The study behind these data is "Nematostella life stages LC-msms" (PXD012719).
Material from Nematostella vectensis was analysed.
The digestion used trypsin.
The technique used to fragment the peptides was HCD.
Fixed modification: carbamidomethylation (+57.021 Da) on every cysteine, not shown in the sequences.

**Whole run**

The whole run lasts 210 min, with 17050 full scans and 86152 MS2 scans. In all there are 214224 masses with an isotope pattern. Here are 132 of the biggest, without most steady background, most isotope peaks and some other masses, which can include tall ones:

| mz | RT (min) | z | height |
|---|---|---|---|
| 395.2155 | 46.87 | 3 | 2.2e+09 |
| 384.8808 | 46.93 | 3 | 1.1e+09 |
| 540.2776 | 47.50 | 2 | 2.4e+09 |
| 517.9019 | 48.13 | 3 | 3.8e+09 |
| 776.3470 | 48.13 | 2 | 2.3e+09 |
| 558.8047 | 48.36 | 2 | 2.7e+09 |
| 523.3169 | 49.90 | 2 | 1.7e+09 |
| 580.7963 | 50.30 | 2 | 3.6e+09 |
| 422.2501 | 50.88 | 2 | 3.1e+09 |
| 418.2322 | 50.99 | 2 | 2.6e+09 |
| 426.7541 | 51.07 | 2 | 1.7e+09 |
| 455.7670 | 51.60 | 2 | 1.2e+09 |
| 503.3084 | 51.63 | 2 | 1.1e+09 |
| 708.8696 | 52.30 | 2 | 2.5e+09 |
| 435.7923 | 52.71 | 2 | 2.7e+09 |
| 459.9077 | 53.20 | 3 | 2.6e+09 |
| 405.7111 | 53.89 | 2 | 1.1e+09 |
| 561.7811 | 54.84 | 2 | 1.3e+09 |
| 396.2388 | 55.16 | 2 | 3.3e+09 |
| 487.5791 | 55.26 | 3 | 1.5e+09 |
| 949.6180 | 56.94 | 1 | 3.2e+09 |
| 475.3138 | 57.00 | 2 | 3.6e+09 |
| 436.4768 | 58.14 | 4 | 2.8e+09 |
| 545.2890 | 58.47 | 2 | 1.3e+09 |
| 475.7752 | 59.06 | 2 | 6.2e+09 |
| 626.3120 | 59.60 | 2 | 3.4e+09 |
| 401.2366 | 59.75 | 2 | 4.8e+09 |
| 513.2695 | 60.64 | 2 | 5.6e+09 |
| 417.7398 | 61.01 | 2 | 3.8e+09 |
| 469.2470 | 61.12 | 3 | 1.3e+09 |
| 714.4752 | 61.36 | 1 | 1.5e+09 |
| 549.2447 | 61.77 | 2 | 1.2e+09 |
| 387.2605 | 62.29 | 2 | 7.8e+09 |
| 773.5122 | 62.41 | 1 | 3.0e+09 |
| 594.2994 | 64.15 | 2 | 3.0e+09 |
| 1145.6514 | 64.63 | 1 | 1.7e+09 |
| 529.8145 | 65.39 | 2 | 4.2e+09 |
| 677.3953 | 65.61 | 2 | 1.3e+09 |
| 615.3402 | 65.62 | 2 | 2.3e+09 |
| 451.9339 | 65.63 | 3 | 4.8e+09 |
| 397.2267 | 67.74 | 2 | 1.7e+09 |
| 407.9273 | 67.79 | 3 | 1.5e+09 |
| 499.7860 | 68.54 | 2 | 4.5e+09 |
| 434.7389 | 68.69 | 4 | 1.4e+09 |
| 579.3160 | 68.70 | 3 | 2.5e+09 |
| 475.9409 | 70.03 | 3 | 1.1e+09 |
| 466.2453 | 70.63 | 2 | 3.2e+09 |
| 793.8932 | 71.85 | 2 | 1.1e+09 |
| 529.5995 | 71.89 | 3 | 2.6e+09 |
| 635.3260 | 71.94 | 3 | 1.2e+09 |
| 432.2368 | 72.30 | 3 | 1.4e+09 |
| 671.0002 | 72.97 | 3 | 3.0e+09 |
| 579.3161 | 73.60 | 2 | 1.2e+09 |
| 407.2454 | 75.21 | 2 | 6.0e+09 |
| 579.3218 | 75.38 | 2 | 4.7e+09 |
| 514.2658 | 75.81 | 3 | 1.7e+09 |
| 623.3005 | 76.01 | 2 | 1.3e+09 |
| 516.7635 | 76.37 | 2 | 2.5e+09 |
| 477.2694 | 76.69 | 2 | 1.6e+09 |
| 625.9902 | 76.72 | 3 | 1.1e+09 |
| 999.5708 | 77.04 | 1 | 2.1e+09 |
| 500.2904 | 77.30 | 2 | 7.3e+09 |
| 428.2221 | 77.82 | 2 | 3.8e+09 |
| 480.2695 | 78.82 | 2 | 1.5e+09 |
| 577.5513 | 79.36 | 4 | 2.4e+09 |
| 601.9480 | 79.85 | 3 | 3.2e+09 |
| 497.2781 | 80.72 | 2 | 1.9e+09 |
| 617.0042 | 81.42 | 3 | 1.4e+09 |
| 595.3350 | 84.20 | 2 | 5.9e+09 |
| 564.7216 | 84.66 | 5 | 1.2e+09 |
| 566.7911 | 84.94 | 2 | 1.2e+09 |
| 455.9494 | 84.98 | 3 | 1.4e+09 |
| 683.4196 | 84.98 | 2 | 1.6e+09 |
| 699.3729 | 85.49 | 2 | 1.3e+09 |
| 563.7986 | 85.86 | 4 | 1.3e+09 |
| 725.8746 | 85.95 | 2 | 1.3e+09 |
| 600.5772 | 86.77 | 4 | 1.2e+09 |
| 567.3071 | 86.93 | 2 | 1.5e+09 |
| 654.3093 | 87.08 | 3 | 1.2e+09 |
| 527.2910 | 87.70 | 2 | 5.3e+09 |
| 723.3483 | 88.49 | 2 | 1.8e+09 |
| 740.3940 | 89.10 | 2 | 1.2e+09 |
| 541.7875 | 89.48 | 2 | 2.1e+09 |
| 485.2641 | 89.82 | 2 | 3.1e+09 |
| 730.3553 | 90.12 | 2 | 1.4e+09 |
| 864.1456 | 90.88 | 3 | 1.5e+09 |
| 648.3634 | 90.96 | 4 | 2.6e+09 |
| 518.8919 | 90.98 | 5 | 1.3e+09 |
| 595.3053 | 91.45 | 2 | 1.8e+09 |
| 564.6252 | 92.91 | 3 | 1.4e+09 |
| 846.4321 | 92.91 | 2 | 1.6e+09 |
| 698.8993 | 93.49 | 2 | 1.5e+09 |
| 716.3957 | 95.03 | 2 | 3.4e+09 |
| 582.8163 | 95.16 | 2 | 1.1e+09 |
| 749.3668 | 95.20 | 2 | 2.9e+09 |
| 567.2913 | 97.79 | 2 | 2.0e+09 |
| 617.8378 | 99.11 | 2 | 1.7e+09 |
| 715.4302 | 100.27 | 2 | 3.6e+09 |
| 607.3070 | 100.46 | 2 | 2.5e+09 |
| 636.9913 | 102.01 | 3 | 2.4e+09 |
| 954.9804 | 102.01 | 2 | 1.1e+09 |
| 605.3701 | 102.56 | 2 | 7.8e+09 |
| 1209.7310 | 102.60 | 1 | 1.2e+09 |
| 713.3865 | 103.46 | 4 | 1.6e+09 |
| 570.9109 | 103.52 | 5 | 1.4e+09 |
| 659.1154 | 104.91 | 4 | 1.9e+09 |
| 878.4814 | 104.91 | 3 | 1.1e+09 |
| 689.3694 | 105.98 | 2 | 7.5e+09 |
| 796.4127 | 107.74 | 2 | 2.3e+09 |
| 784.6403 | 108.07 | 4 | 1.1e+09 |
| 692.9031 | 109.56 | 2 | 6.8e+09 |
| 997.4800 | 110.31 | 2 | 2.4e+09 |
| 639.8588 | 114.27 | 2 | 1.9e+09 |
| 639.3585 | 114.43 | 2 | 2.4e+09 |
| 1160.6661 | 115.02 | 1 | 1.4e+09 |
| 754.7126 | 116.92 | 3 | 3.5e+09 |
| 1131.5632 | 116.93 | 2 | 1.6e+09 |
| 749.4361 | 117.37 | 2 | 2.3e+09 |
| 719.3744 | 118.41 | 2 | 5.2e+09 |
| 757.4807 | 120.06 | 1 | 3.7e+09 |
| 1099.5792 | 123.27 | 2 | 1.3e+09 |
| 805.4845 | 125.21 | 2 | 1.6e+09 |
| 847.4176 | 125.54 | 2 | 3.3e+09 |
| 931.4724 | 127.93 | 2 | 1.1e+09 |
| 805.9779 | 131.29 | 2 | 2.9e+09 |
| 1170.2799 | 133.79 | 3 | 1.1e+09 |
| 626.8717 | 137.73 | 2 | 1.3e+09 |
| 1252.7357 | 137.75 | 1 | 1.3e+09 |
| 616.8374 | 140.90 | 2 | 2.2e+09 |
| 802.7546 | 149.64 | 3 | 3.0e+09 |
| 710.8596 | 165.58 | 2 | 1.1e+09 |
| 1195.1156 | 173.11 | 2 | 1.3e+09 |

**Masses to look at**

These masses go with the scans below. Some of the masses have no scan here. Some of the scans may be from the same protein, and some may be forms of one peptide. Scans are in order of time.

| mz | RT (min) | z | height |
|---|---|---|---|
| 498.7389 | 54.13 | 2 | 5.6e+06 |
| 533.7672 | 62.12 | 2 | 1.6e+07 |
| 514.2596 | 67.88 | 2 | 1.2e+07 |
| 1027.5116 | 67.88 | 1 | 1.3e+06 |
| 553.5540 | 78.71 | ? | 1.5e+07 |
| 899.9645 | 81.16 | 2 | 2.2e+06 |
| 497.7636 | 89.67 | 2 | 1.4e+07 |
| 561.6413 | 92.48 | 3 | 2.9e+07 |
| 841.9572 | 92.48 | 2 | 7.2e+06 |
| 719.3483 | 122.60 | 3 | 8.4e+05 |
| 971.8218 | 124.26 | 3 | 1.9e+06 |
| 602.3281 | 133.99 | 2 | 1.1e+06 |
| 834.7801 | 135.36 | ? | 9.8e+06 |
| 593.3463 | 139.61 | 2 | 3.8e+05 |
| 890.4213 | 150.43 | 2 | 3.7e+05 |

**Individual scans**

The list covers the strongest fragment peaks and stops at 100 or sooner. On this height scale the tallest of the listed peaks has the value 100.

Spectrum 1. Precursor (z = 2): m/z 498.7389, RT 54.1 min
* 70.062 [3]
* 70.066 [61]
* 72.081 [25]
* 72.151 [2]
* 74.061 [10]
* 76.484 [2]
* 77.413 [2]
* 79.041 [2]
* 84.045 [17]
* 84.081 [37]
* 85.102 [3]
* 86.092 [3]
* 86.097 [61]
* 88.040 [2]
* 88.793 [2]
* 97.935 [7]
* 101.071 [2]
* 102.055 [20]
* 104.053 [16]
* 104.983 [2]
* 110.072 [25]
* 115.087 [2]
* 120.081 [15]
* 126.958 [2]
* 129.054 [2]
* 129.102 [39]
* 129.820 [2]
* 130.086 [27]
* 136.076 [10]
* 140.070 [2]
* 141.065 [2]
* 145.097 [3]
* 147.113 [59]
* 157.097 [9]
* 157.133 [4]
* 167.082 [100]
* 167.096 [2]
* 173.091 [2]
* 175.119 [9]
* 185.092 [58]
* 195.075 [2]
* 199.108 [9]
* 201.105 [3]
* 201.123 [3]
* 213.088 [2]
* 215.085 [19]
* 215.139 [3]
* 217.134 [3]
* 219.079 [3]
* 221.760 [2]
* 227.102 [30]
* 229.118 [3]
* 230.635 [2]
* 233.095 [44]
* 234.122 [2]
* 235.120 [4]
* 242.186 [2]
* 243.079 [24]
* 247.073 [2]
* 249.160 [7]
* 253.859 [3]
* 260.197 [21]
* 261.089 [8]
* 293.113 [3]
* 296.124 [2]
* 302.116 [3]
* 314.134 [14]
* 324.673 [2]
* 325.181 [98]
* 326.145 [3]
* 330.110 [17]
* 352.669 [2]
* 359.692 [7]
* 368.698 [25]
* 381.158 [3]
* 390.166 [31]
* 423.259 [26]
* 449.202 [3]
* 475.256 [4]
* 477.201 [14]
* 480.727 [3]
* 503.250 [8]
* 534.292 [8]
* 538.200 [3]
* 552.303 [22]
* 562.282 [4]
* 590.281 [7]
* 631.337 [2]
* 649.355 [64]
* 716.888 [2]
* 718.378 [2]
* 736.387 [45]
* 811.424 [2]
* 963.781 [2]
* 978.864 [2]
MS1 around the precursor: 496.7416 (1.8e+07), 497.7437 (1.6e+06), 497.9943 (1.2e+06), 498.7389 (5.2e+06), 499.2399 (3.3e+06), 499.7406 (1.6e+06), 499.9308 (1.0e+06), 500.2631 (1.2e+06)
Peak assignments: y1 at 147.113 | y2 at 260.197 | y3 at 423.259 | y4 at 552.303 | y5 at 649.355 | y5²⁺ at 325.181 | y6 at 736.387 | y6²⁺ at 368.698 | b2 at 261.089 | y1-H2O at 129.102 | y1-NH3 at 130.086 | y2-H2O at 242.186 | y4-H2O at 534.292 | y6-H2O at 718.378 | y6-H2O²⁺ at 359.692 | b2-H2O at 243.079 | b3-H2O at 330.110 | a1 at 102.055 | a2 at 233.095 | int. SP-CO at 157.097 | int. SP-H2O at 167.082 | int. SP at 185.092 | int. PE-CO at 199.108 | int. MS at 219.079 | int. PE at 227.102 | int. EY at 293.113 | int. SPE-H2O at 296.124 | int. SPE at 314.134 | int. PEY at 390.166 | int. SPEY at 477.201 | int. PEYI at 503.250 | P immonium at 70.066 | E-H2O immonium at 84.045 | K-NH3 immonium at 84.081 | L/I immonium at 86.097 | M immonium at 104.053 | Y immonium at 136.076
Top candidate: EMSPEYIK, probability 0.99
Source protein: NAD(P) transhydrogenase, mitochondrial (NEMVEDRAFT_v1g211039, A7SEI9)

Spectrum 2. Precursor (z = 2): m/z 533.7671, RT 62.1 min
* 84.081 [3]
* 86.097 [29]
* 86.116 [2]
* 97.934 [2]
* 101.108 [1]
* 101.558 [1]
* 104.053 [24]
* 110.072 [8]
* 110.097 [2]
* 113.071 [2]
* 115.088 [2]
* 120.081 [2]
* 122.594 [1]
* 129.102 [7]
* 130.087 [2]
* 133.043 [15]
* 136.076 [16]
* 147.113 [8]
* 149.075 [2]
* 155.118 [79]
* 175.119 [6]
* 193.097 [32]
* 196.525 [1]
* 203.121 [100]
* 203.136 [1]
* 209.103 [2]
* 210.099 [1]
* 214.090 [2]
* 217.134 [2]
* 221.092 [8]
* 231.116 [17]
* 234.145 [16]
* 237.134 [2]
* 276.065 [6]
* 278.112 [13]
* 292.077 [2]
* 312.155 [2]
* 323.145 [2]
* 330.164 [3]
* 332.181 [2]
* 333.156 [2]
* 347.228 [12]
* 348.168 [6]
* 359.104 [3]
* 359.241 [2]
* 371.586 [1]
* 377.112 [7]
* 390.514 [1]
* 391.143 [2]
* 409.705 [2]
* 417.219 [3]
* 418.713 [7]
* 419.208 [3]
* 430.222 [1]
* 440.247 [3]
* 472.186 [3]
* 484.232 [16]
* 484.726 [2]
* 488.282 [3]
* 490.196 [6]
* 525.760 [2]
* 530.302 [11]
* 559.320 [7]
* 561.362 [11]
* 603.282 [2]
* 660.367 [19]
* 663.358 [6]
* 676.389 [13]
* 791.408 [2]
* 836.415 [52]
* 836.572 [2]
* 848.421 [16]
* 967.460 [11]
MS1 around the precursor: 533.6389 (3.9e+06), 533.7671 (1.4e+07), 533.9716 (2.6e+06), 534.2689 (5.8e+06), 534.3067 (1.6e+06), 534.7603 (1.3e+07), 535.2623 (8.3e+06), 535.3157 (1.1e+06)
Peak assignments: y1 at 147.113 | y2 at 234.145 | y3 at 347.228 | y5 at 561.362 | y6 at 676.389 | y7 at 836.415 | y7²⁺ at 418.713 | y8 at 967.460 | y8²⁺ at 484.232 | b2 at 231.116 | b3 at 391.143 | y1-H2O at 129.102 | y1-NH3 at 130.087 | y7-H2O²⁺ at 409.705 | a2 at 203.121 | int. CD at 276.065 | int. MC at 292.077 | int. DTL-H2O at 312.155 | int. DTL at 330.164 | int. CDT-H2O at 359.104 | int. CDT at 377.112 | int. CDTL at 490.196 | K-NH3 immonium at 84.081 | L/I immonium at 86.097 | K immonium at 101.108 | M immonium at 104.053 | C(cam) immonium at 133.043
Top candidate: VMCDTLLSK, probability 0.99
Source protein: NAD(P) transhydrogenase, mitochondrial (NEMVEDRAFT_v1g211039, A7SEI9)

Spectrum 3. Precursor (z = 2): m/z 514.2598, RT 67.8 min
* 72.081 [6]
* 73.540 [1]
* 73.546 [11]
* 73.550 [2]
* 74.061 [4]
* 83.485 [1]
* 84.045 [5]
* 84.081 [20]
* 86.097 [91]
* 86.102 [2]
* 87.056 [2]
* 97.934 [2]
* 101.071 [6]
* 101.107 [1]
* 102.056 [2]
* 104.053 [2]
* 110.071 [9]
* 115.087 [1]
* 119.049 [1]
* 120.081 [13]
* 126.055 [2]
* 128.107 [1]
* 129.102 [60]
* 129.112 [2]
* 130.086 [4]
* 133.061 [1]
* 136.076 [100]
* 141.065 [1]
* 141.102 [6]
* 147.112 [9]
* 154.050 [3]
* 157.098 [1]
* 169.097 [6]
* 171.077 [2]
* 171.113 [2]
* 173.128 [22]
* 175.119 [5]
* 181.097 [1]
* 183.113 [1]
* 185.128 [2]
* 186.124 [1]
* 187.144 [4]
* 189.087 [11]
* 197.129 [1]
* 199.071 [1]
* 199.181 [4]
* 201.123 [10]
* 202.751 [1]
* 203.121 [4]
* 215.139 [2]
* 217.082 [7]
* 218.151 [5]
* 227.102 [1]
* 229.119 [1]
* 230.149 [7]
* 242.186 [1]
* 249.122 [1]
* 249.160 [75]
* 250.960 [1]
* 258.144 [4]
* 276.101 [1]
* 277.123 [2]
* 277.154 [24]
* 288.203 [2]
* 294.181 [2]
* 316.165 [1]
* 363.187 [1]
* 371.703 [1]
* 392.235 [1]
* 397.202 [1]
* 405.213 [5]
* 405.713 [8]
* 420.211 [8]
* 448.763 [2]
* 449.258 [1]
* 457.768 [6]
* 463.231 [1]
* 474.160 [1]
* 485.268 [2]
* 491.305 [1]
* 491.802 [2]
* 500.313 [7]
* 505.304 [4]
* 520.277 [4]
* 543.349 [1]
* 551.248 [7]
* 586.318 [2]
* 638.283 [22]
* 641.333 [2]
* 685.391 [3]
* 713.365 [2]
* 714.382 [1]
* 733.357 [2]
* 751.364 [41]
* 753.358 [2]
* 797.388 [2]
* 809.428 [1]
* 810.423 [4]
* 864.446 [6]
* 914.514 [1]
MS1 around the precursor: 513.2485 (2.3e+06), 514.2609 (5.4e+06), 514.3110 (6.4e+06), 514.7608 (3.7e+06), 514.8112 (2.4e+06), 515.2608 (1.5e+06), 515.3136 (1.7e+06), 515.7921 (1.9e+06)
Peak assignments: y1 at 147.112 | y3 at 363.187 | y4 at 420.211 | y5 at 551.248 | y6 at 638.283 | y7 at 751.364 | y8 at 864.446 | b2 at 277.154 | y1-H2O at 129.102 | y1-NH3 at 130.086 | y2-H2O at 258.144 | y7-H2O at 733.357 | a2 at 249.160 | int. LS-CO at 173.128 | int. LS-H2O at 183.113 | int. SE-CO at 189.087 | int. SE-H2O at 199.071 | int. LS at 201.123 | int. SE at 217.082 | int. SMG at 276.101 | E-H2O immonium at 84.045 | K-NH3 immonium at 84.081 | L/I immonium at 86.097 | K immonium at 101.107 | E immonium at 102.056 | M immonium at 104.053 | Y immonium at 136.076
Top candidate: YLLSMGSEK, probability 0.99
Source protein: NAD(P) transhydrogenase, mitochondrial (NEMVEDRAFT_v1g211039, A7SEI9)

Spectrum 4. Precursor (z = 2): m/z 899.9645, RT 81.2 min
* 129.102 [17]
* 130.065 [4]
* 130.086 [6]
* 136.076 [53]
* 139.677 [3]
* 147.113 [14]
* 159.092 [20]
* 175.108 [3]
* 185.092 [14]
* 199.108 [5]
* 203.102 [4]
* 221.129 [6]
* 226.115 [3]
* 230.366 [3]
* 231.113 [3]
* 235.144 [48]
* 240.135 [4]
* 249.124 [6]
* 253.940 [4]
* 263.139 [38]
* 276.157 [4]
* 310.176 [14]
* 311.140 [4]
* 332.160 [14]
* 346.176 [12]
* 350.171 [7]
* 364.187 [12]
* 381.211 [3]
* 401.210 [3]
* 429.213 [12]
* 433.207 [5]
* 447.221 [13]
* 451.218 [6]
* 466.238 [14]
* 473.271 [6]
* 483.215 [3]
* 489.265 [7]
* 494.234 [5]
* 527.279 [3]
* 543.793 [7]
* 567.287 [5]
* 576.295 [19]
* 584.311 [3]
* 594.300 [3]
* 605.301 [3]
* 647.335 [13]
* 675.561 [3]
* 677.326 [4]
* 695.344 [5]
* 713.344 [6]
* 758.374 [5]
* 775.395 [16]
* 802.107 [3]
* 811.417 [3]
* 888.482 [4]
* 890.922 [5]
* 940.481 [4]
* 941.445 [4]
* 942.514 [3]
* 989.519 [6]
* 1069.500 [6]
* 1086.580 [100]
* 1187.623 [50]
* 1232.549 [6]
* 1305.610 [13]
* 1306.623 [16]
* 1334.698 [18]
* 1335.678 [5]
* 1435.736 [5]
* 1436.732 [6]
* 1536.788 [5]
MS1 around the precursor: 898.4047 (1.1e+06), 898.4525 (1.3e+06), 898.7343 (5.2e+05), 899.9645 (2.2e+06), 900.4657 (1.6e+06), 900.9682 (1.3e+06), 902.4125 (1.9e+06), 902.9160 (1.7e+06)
Peak assignments: y1 at 147.113 | y2 at 276.157 | y5 at 489.265 | y6 at 576.295 | y7 at 647.335 | y8 at 775.395 | y9 at 888.482 | y10 at 989.519 | y11 at 1086.580 | y11²⁺ at 543.793 | y12 at 1187.623 | y13 at 1334.698 | y14 at 1435.736 | y15 at 1536.788 | b2 at 263.139 | b3 at 364.187 | b6 at 713.344 | y1-H2O at 129.102 | y1-NH3 at 130.086 | y8-NH3 at 758.374 | b3-H2O at 346.176 | b4-H2O at 447.221 | b5-H2O at 594.300 | b6-H2O at 695.344 | a2 at 235.144 | int. TT-CO at 175.108 | int. TT-H2O at 185.092 | int. TP at 199.108 | int. TT at 203.102 | int. TF-CO at 221.129 | int. TF-H2O at 231.113 | int. TF at 249.124 | int. TTF-H2O at 332.160 | int. TTF at 350.171 | int. TTFT at 451.218 | Y immonium at 136.076 | y14 13C at 1436.732
Top candidate: YVTTFTPTIQASGGVEK, probability 0.99
Source protein: Uncharacterized protein (NEMVEDRAFT_v1g245328, A7SHL9)

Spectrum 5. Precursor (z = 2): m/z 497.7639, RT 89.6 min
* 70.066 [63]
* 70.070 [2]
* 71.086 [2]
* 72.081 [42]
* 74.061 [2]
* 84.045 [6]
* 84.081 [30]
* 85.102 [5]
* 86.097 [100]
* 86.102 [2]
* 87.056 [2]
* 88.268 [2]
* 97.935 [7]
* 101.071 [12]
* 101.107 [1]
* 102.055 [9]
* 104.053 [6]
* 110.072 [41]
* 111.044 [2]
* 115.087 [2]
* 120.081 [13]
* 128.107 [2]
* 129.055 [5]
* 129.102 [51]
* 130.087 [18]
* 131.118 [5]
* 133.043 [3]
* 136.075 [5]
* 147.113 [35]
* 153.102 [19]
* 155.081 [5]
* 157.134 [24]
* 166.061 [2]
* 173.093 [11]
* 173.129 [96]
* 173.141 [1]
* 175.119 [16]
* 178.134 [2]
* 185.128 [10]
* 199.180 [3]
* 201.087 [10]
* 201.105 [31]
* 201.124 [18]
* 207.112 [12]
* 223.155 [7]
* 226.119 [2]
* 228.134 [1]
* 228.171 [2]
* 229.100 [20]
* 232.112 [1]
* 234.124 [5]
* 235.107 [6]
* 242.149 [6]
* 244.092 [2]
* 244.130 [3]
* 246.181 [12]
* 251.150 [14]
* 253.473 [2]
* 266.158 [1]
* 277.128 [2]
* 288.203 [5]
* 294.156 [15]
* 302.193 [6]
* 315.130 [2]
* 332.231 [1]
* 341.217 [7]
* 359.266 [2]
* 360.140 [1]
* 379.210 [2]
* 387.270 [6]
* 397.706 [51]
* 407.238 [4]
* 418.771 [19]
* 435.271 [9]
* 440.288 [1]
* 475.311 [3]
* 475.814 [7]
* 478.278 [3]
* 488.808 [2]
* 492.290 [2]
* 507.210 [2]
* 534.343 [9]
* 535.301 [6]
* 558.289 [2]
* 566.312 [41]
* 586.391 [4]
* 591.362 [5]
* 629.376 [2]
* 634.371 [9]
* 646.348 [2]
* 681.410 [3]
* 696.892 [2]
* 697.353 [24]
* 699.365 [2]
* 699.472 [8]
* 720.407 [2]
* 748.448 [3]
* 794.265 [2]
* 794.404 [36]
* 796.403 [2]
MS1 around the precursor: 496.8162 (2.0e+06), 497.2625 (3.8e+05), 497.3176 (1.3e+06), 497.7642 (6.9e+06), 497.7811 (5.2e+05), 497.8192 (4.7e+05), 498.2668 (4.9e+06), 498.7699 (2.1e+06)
Peak assignments: y1 at 175.119 | y2 at 288.203 | y3 at 435.271 | y4 at 566.312 | y5 at 697.353 | y6 at 794.404 | y6²⁺ at 397.706 | b2 at 201.124 | a1 at 74.061 | a2 at 173.129 | int. PM-CO at 201.105 | int. PM at 229.100 | int. PMM at 360.140 | int. PMMF at 507.210 | P immonium at 70.066 | V immonium at 72.081 | L/I immonium at 86.097 | M immonium at 104.053 | F immonium at 120.081
Top candidate: TVPMMFIR, probability 0.99
Source protein: U6 snRNA-associated Sm-like protein LSm3 (LSM3, A7RNM2)
Likely also present: AENFFVLR (2+), giving b2 at 201.087 | b3 at 315.130 | y3 at 387.270 | y4 at 534.343 | y5 at 681.410

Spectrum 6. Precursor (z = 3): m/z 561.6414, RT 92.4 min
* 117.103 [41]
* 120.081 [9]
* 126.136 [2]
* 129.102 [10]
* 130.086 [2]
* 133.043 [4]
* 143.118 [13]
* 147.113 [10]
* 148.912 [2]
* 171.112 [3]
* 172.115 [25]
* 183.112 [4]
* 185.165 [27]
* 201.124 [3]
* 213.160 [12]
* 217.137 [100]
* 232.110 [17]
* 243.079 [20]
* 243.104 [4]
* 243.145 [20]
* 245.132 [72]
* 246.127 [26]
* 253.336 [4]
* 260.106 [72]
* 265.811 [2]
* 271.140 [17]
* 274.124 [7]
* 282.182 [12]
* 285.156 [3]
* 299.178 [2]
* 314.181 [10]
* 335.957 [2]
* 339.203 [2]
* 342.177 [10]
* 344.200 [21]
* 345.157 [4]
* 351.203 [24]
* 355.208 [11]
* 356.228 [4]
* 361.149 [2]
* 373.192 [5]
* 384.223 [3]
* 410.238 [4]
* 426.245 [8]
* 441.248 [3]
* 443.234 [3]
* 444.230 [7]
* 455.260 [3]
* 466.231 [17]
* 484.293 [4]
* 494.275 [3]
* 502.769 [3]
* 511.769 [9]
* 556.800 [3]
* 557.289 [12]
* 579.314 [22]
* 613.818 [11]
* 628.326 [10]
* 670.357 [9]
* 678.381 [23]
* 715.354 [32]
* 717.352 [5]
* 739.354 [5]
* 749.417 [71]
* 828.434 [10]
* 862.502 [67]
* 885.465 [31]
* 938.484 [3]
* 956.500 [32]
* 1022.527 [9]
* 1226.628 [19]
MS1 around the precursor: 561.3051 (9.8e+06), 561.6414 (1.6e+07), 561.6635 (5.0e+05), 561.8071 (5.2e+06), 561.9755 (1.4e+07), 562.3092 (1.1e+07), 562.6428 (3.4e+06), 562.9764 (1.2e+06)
Peak assignments: y1 at 147.113 | y3 at 355.208 | y4 at 426.245 | y5 at 557.289 | y6 at 628.326 | y7 at 715.354 | y8 at 828.434 | y9 at 885.465 | y9²⁺ at 443.234 | y10 at 956.500 | y12²⁺ at 556.800 | y14 at 1226.628 | y14²⁺ at 613.818 | y15²⁺ at 670.357 | b2 at 245.132 | b3 at 344.200 | y1-H2O at 129.102 | y1-NH3 at 130.086 | y2-NH3 at 201.124 | y10-H2O at 938.484 | a2 at 217.137 | int. GGGV at 271.140 | int. AMA at 274.124 | int. IGGG at 285.156
Top candidate: MLVIGGGVAGLSAMAHAK, probability 0.99
Source protein: NAD(P) transhydrogenase, mitochondrial (NEMVEDRAFT_v1g211039, A7SEI9)

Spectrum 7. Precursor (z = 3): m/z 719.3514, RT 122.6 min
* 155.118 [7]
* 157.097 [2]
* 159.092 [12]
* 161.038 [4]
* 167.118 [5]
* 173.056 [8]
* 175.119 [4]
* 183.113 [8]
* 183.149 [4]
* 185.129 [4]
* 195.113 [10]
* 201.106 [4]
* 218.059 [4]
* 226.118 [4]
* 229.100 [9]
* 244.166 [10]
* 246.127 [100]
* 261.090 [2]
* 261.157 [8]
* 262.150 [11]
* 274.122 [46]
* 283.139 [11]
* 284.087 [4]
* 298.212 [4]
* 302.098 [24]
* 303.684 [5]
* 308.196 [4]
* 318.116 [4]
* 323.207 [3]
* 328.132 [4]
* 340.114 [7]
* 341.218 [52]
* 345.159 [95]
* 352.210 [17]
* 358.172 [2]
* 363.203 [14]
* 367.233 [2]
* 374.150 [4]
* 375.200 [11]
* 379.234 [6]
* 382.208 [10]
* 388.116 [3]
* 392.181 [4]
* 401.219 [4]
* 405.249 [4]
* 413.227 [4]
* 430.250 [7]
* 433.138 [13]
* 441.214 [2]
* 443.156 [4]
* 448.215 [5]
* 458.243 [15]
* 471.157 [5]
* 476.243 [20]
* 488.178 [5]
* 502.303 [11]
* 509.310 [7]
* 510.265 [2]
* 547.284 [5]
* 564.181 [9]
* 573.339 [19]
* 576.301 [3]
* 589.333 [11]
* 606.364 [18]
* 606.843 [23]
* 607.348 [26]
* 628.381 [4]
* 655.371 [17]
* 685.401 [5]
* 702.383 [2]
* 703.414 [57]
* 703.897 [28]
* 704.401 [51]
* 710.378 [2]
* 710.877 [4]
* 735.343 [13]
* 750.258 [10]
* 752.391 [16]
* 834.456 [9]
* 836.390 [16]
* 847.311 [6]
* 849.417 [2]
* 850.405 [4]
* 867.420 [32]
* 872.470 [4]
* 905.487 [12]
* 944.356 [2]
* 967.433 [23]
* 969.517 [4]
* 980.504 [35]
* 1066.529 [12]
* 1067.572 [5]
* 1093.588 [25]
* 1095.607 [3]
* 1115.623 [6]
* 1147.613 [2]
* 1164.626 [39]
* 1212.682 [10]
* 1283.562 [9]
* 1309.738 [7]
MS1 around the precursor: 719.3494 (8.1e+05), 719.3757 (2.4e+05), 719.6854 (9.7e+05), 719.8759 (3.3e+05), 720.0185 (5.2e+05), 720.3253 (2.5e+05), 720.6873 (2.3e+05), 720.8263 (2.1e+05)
Peak assignments: y2 at 244.166 | y3 at 341.218 | y5 at 509.310 | y6 at 606.364 | y6²⁺ at 303.684 | y7 at 703.414 | y7²⁺ at 352.210 | y8 at 834.456 | y9 at 905.487 | y11 at 1115.623 | y12 at 1212.682 | y12²⁺ at 606.843 | y13 at 1309.738 | y13²⁺ at 655.371 | y14²⁺ at 703.897 | b2 at 173.056 | b3 at 302.098 | b4 at 433.138 | b5 at 564.181 | b6 at 750.258 | b7 at 847.311 | b8 at 944.356 | y3-H2O at 323.207 | y6-NH3 at 589.333 | b3-H2O at 284.087 | int. PPI at 308.196 | int. PPPA at 363.203 | int. PPIA at 379.234 | int. PPPI at 405.249 | int. PPPPI at 502.303 | int. PPPPIA at 573.339 | W immonium at 159.092 | y12²⁺ 13C at 607.348
Top candidate: DGEMMWPPPPIAMPPPAPPK, probability 0.99
Source protein: NAD(P) transhydrogenase, mitochondrial (NEMVEDRAFT_v1g211039, A7SEI9)

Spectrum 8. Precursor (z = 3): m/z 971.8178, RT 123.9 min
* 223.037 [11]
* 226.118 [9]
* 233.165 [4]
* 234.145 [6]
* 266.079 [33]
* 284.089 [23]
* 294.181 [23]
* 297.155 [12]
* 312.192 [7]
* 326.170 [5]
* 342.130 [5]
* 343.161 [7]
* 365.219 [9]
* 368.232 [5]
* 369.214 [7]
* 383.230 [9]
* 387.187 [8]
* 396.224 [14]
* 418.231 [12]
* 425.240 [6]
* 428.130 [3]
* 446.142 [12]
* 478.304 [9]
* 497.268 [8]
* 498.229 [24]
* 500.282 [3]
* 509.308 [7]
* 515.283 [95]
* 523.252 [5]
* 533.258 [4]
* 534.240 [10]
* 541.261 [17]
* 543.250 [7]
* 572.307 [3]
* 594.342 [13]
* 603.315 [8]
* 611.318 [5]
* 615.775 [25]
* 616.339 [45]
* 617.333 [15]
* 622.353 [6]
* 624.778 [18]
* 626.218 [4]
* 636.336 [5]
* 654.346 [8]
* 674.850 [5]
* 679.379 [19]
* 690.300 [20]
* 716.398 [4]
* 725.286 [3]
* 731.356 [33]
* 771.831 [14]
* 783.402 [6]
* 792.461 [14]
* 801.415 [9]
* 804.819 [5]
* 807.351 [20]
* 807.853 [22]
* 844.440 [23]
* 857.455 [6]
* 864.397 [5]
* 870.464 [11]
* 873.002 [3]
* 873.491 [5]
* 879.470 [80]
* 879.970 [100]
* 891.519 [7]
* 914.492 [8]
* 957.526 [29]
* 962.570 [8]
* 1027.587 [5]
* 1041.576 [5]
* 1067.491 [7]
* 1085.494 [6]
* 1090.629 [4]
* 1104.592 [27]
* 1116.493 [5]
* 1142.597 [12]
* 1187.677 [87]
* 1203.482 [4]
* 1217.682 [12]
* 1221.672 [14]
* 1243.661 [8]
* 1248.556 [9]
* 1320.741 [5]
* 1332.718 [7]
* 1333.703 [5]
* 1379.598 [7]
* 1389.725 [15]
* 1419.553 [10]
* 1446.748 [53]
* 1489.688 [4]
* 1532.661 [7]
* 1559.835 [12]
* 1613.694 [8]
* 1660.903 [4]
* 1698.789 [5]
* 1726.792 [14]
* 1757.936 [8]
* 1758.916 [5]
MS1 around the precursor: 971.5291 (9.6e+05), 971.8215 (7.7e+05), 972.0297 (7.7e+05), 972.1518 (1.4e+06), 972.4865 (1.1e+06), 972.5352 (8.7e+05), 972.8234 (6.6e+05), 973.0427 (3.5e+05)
Peak assignments: y6 at 622.353 | y7 at 679.379 | y8 at 792.461 | y9 at 891.519 | y10 at 962.570 | y12 at 1090.629 | y13 at 1187.677 | y13²⁺ at 594.342 | b4 at 498.229 | b9 at 1085.494 | b9²⁺ at 543.250 | b10 at 1248.556 | b10²⁺ at 624.778 | b11 at 1379.598 | b11²⁺ at 690.300 | b12²⁺ at 771.831 | b13 at 1613.694 | b13²⁺ at 807.351 | b14 at 1726.792 | b9-H2O at 1067.491 | b9-H2O²⁺ at 534.240 | b10-H2O²⁺ at 615.775 | a14 at 1698.789 | int. PGA at 226.118 | int. PGAA at 297.155 | int. PED at 342.130 | int. PGAAV at 396.224 | int. PGAAVI at 509.308 | b13²⁺ 13C at 807.853
Top candidate: RPEDPPEYTYMYAIPGAAVIGGYALAK, probability 0.99
Source protein: NAD(P) transhydrogenase, mitochondrial (NEMVEDRAFT_v1g211039, A7SEI9)

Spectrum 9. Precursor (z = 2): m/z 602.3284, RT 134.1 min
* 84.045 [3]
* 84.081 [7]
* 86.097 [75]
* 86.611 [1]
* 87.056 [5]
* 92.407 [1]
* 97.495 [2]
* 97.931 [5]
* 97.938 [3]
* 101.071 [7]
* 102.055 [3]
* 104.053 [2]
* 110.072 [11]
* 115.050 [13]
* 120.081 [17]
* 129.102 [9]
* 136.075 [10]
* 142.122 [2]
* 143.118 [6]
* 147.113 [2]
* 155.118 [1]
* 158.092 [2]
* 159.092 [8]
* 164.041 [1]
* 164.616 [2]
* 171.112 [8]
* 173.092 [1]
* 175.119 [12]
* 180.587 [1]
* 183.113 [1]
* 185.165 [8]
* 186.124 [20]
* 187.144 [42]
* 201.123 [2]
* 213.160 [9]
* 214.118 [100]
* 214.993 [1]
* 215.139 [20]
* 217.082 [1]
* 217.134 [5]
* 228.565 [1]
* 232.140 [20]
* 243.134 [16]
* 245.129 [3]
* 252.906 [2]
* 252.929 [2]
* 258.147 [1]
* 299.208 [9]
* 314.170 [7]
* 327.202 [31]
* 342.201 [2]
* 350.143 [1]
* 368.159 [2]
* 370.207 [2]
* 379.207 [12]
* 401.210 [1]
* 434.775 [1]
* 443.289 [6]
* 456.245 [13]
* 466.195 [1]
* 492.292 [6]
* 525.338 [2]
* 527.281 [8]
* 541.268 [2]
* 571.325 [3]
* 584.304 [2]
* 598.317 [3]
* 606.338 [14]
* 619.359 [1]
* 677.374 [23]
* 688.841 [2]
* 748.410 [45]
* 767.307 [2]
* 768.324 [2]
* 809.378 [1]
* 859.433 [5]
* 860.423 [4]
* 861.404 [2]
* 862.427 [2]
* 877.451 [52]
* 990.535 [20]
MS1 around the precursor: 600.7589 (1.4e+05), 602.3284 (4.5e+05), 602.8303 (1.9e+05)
Peak assignments: y1 at 175.119 | y2 at 232.140 | y3 at 379.207 | y4 at 492.292 | y5 at 606.338 | y6 at 677.374 | y7 at 748.410 | y8 at 877.451 | y9 at 990.535 | b1 at 115.050 | b2 at 214.118 | b3 at 327.202 | b4 at 456.245 | b5 at 527.281 | b6 at 598.317 | y1-NH3 at 158.092 | y8-H2O at 859.433 | y8-NH3 at 860.423 | a1 at 87.056 | a2 at 186.124 | a3 at 299.208 | int. VI-CO at 185.165 | int. VI at 213.160 | int. IE-CO at 215.139 | int. IE at 243.134 | int. IEA at 314.170 | int. VIE at 342.201 | int. AANL at 370.207 | E-H2O immonium at 84.045 | L/I immonium at 86.097 | E immonium at 102.055 | F immonium at 120.081
Top candidate: [Carbamyl]-AVIEAANLFGR, probability 0.90
Source protein: NAD(P) transhydrogenase, mitochondrial (NEMVEDRAFT_v1g211039, A7SEI9)

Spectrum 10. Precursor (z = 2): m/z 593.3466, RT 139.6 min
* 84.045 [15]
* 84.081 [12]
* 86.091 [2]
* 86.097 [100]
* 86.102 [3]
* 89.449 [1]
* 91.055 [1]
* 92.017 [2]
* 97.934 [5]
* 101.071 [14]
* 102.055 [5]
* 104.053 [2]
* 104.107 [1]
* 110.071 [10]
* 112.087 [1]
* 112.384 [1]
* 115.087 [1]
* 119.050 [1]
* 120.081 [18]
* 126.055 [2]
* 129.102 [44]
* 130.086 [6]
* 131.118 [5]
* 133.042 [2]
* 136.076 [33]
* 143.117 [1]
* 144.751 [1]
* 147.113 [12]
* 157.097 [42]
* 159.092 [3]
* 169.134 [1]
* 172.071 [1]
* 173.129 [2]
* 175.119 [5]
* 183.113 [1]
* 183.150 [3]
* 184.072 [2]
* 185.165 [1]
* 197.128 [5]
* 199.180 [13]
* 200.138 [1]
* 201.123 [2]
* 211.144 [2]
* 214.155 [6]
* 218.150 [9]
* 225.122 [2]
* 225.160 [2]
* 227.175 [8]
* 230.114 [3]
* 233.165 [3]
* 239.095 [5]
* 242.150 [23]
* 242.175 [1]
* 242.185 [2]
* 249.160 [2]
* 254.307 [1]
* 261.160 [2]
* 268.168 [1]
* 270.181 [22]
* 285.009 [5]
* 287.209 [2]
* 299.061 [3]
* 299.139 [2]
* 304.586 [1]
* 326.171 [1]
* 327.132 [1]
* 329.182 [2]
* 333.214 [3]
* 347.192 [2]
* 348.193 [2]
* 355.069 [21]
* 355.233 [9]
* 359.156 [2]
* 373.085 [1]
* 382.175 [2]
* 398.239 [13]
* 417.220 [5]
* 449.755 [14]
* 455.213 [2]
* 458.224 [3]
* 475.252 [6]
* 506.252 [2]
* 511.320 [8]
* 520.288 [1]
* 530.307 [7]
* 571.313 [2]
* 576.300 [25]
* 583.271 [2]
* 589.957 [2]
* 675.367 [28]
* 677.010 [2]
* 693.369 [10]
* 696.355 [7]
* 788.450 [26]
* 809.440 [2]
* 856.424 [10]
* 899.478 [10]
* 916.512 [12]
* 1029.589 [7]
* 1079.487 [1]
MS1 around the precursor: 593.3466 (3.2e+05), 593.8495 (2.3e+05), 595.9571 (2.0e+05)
Peak assignments: y1 at 147.113 | y2 at 218.150 | y3 at 347.192 | y4 at 475.252 | y5 at 576.300 | y6 at 675.367 | y7 at 788.450 | y8 at 916.512 | y9 at 1029.589 | b1 at 157.097 | b2 at 270.181 | b3 at 398.239 | b4 at 511.320 | y1-NH3 at 130.086 | y2-H2O at 200.138 | y2-NH3 at 201.123 | y3-H2O at 329.182 | y4-NH3 at 458.224 | y8-NH3 at 899.478 | y8-H2O²⁺ at 449.755 | a1 at 129.102 | a2 at 242.185 | int. LQ-CO at 214.155 | int. TQ at 230.114 | int. LQ at 242.150 | int. LQL at 355.233 | int. TQE at 359.156 | E-H2O immonium at 84.045 | K-NH3 immonium at 84.081 | L/I immonium at 86.097 | Q immonium at 101.071 | E immonium at 102.055
Top candidate: [Carbamyl]-LLQLVTQEAK, probability 0.90
Source protein: Uncharacterized protein (NEMVEDRAFT_v1g245328, A7SHL9)

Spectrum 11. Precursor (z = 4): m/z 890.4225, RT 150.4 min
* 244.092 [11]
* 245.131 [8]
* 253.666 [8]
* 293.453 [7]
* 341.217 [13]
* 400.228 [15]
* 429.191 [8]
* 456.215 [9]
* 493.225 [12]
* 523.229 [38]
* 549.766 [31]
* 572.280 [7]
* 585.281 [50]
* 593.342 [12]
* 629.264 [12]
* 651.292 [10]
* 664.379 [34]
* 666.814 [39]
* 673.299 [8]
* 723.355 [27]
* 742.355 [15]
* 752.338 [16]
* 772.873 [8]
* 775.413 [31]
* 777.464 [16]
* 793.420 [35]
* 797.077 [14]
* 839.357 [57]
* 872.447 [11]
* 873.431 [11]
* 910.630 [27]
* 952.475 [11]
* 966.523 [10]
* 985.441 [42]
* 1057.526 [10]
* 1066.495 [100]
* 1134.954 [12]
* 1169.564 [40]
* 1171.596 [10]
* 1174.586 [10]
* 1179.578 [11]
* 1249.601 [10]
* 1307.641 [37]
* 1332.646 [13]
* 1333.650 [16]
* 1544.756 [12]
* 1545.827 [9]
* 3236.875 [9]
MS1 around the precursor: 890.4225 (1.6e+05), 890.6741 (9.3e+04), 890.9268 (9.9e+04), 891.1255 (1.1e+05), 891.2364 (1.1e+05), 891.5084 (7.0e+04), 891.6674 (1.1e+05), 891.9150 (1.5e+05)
Peak assignments: y4 at 523.229 | y5 at 651.292 | y6 at 752.338 | y7 at 839.357 | y10 at 1066.495 | y11 at 1179.578 | y13 at 1307.641 | b4 at 429.191 | b6 at 629.264 | b7 at 742.355 | b9 at 985.441 | b9²⁺ at 493.225 | b10²⁺ at 549.766 | b11 at 1169.564 | b11²⁺ at 585.281 | b12 at 1332.646 | b12²⁺ at 666.814 | b13²⁺ at 723.355 | b14 at 1544.756 | int. DQ at 244.092 | int. VGAL at 341.217 | b12 13C at 1333.650
Top candidate: HAGYAEIDQLAYLVSSLCCVGALGGLSTQSTCR via the M+1 peak, probability 0.99
Source protein: NAD(P) transhydrogenase, mitochondrial (NEMVEDRAFT_v1g211039, A7SEI9)

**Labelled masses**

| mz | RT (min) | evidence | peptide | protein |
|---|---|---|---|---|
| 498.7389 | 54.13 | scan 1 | EMSPEYIK | NAD(P) transhydrogenase, mitochondrial (A7SEI9) |
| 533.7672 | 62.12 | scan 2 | VMCDTLLSK | NAD(P) transhydrogenase, mitochondrial (A7SEI9) |
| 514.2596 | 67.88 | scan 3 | YLLSMGSEK | NAD(P) transhydrogenase, mitochondrial (A7SEI9) |
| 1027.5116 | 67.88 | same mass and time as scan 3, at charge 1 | YLLSMGSEK | NAD(P) transhydrogenase, mitochondrial (A7SEI9) |
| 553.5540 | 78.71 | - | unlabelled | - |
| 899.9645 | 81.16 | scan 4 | YVTTFTPTIQASGGVEK | Uncharacterized protein (A7SHL9) |
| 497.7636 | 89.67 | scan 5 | TVPMMFIR | LSM3 |
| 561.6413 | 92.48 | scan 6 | MLVIGGGVAGLSAMAHAK | NAD(P) transhydrogenase, mitochondrial (A7SEI9) |
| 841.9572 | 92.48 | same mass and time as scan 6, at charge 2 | MLVIGGGVAGLSAMAHAK | NAD(P) transhydrogenase, mitochondrial (A7SEI9) |
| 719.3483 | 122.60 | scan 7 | DGEMMWPPPPIAMPPPAPPK | NAD(P) transhydrogenase, mitochondrial (A7SEI9) |
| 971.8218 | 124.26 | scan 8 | RPEDPPEYTYMYAIPGAAVIGGYALAK | NAD(P) transhydrogenase, mitochondrial (A7SEI9) |
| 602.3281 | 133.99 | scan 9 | [Carbamyl]-AVIEAANLFGR | NAD(P) transhydrogenase, mitochondrial (A7SEI9) |
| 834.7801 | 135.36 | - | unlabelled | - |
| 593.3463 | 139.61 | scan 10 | [Carbamyl]-LLQLVTQEAK | Uncharacterized protein (A7SHL9) |
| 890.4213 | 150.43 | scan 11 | HAGYAEIDQLAYLVSSLCCVGALGGLSTQSTCR via the M+1 peak | NAD(P) transhydrogenase, mitochondrial (A7SEI9) |

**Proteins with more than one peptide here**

- Scans 1, 2, 3, 6, 7, 8, 9 and 11: 8 peptides of NAD(P) transhydrogenase, mitochondrial (NEMVEDRAFT_v1g211039, A7SEI9). These scans cover residues 134-144, 161-178, 222-229, 326-334, 354-373, 504-563 and 989-997 of its 1005 residues.
- Scans 4 and 10: 2 peptides of Uncharacterized protein (NEMVEDRAFT_v1g245328, A7SHL9). These scans cover residues 153-162 and 214-230 of its 237 residues.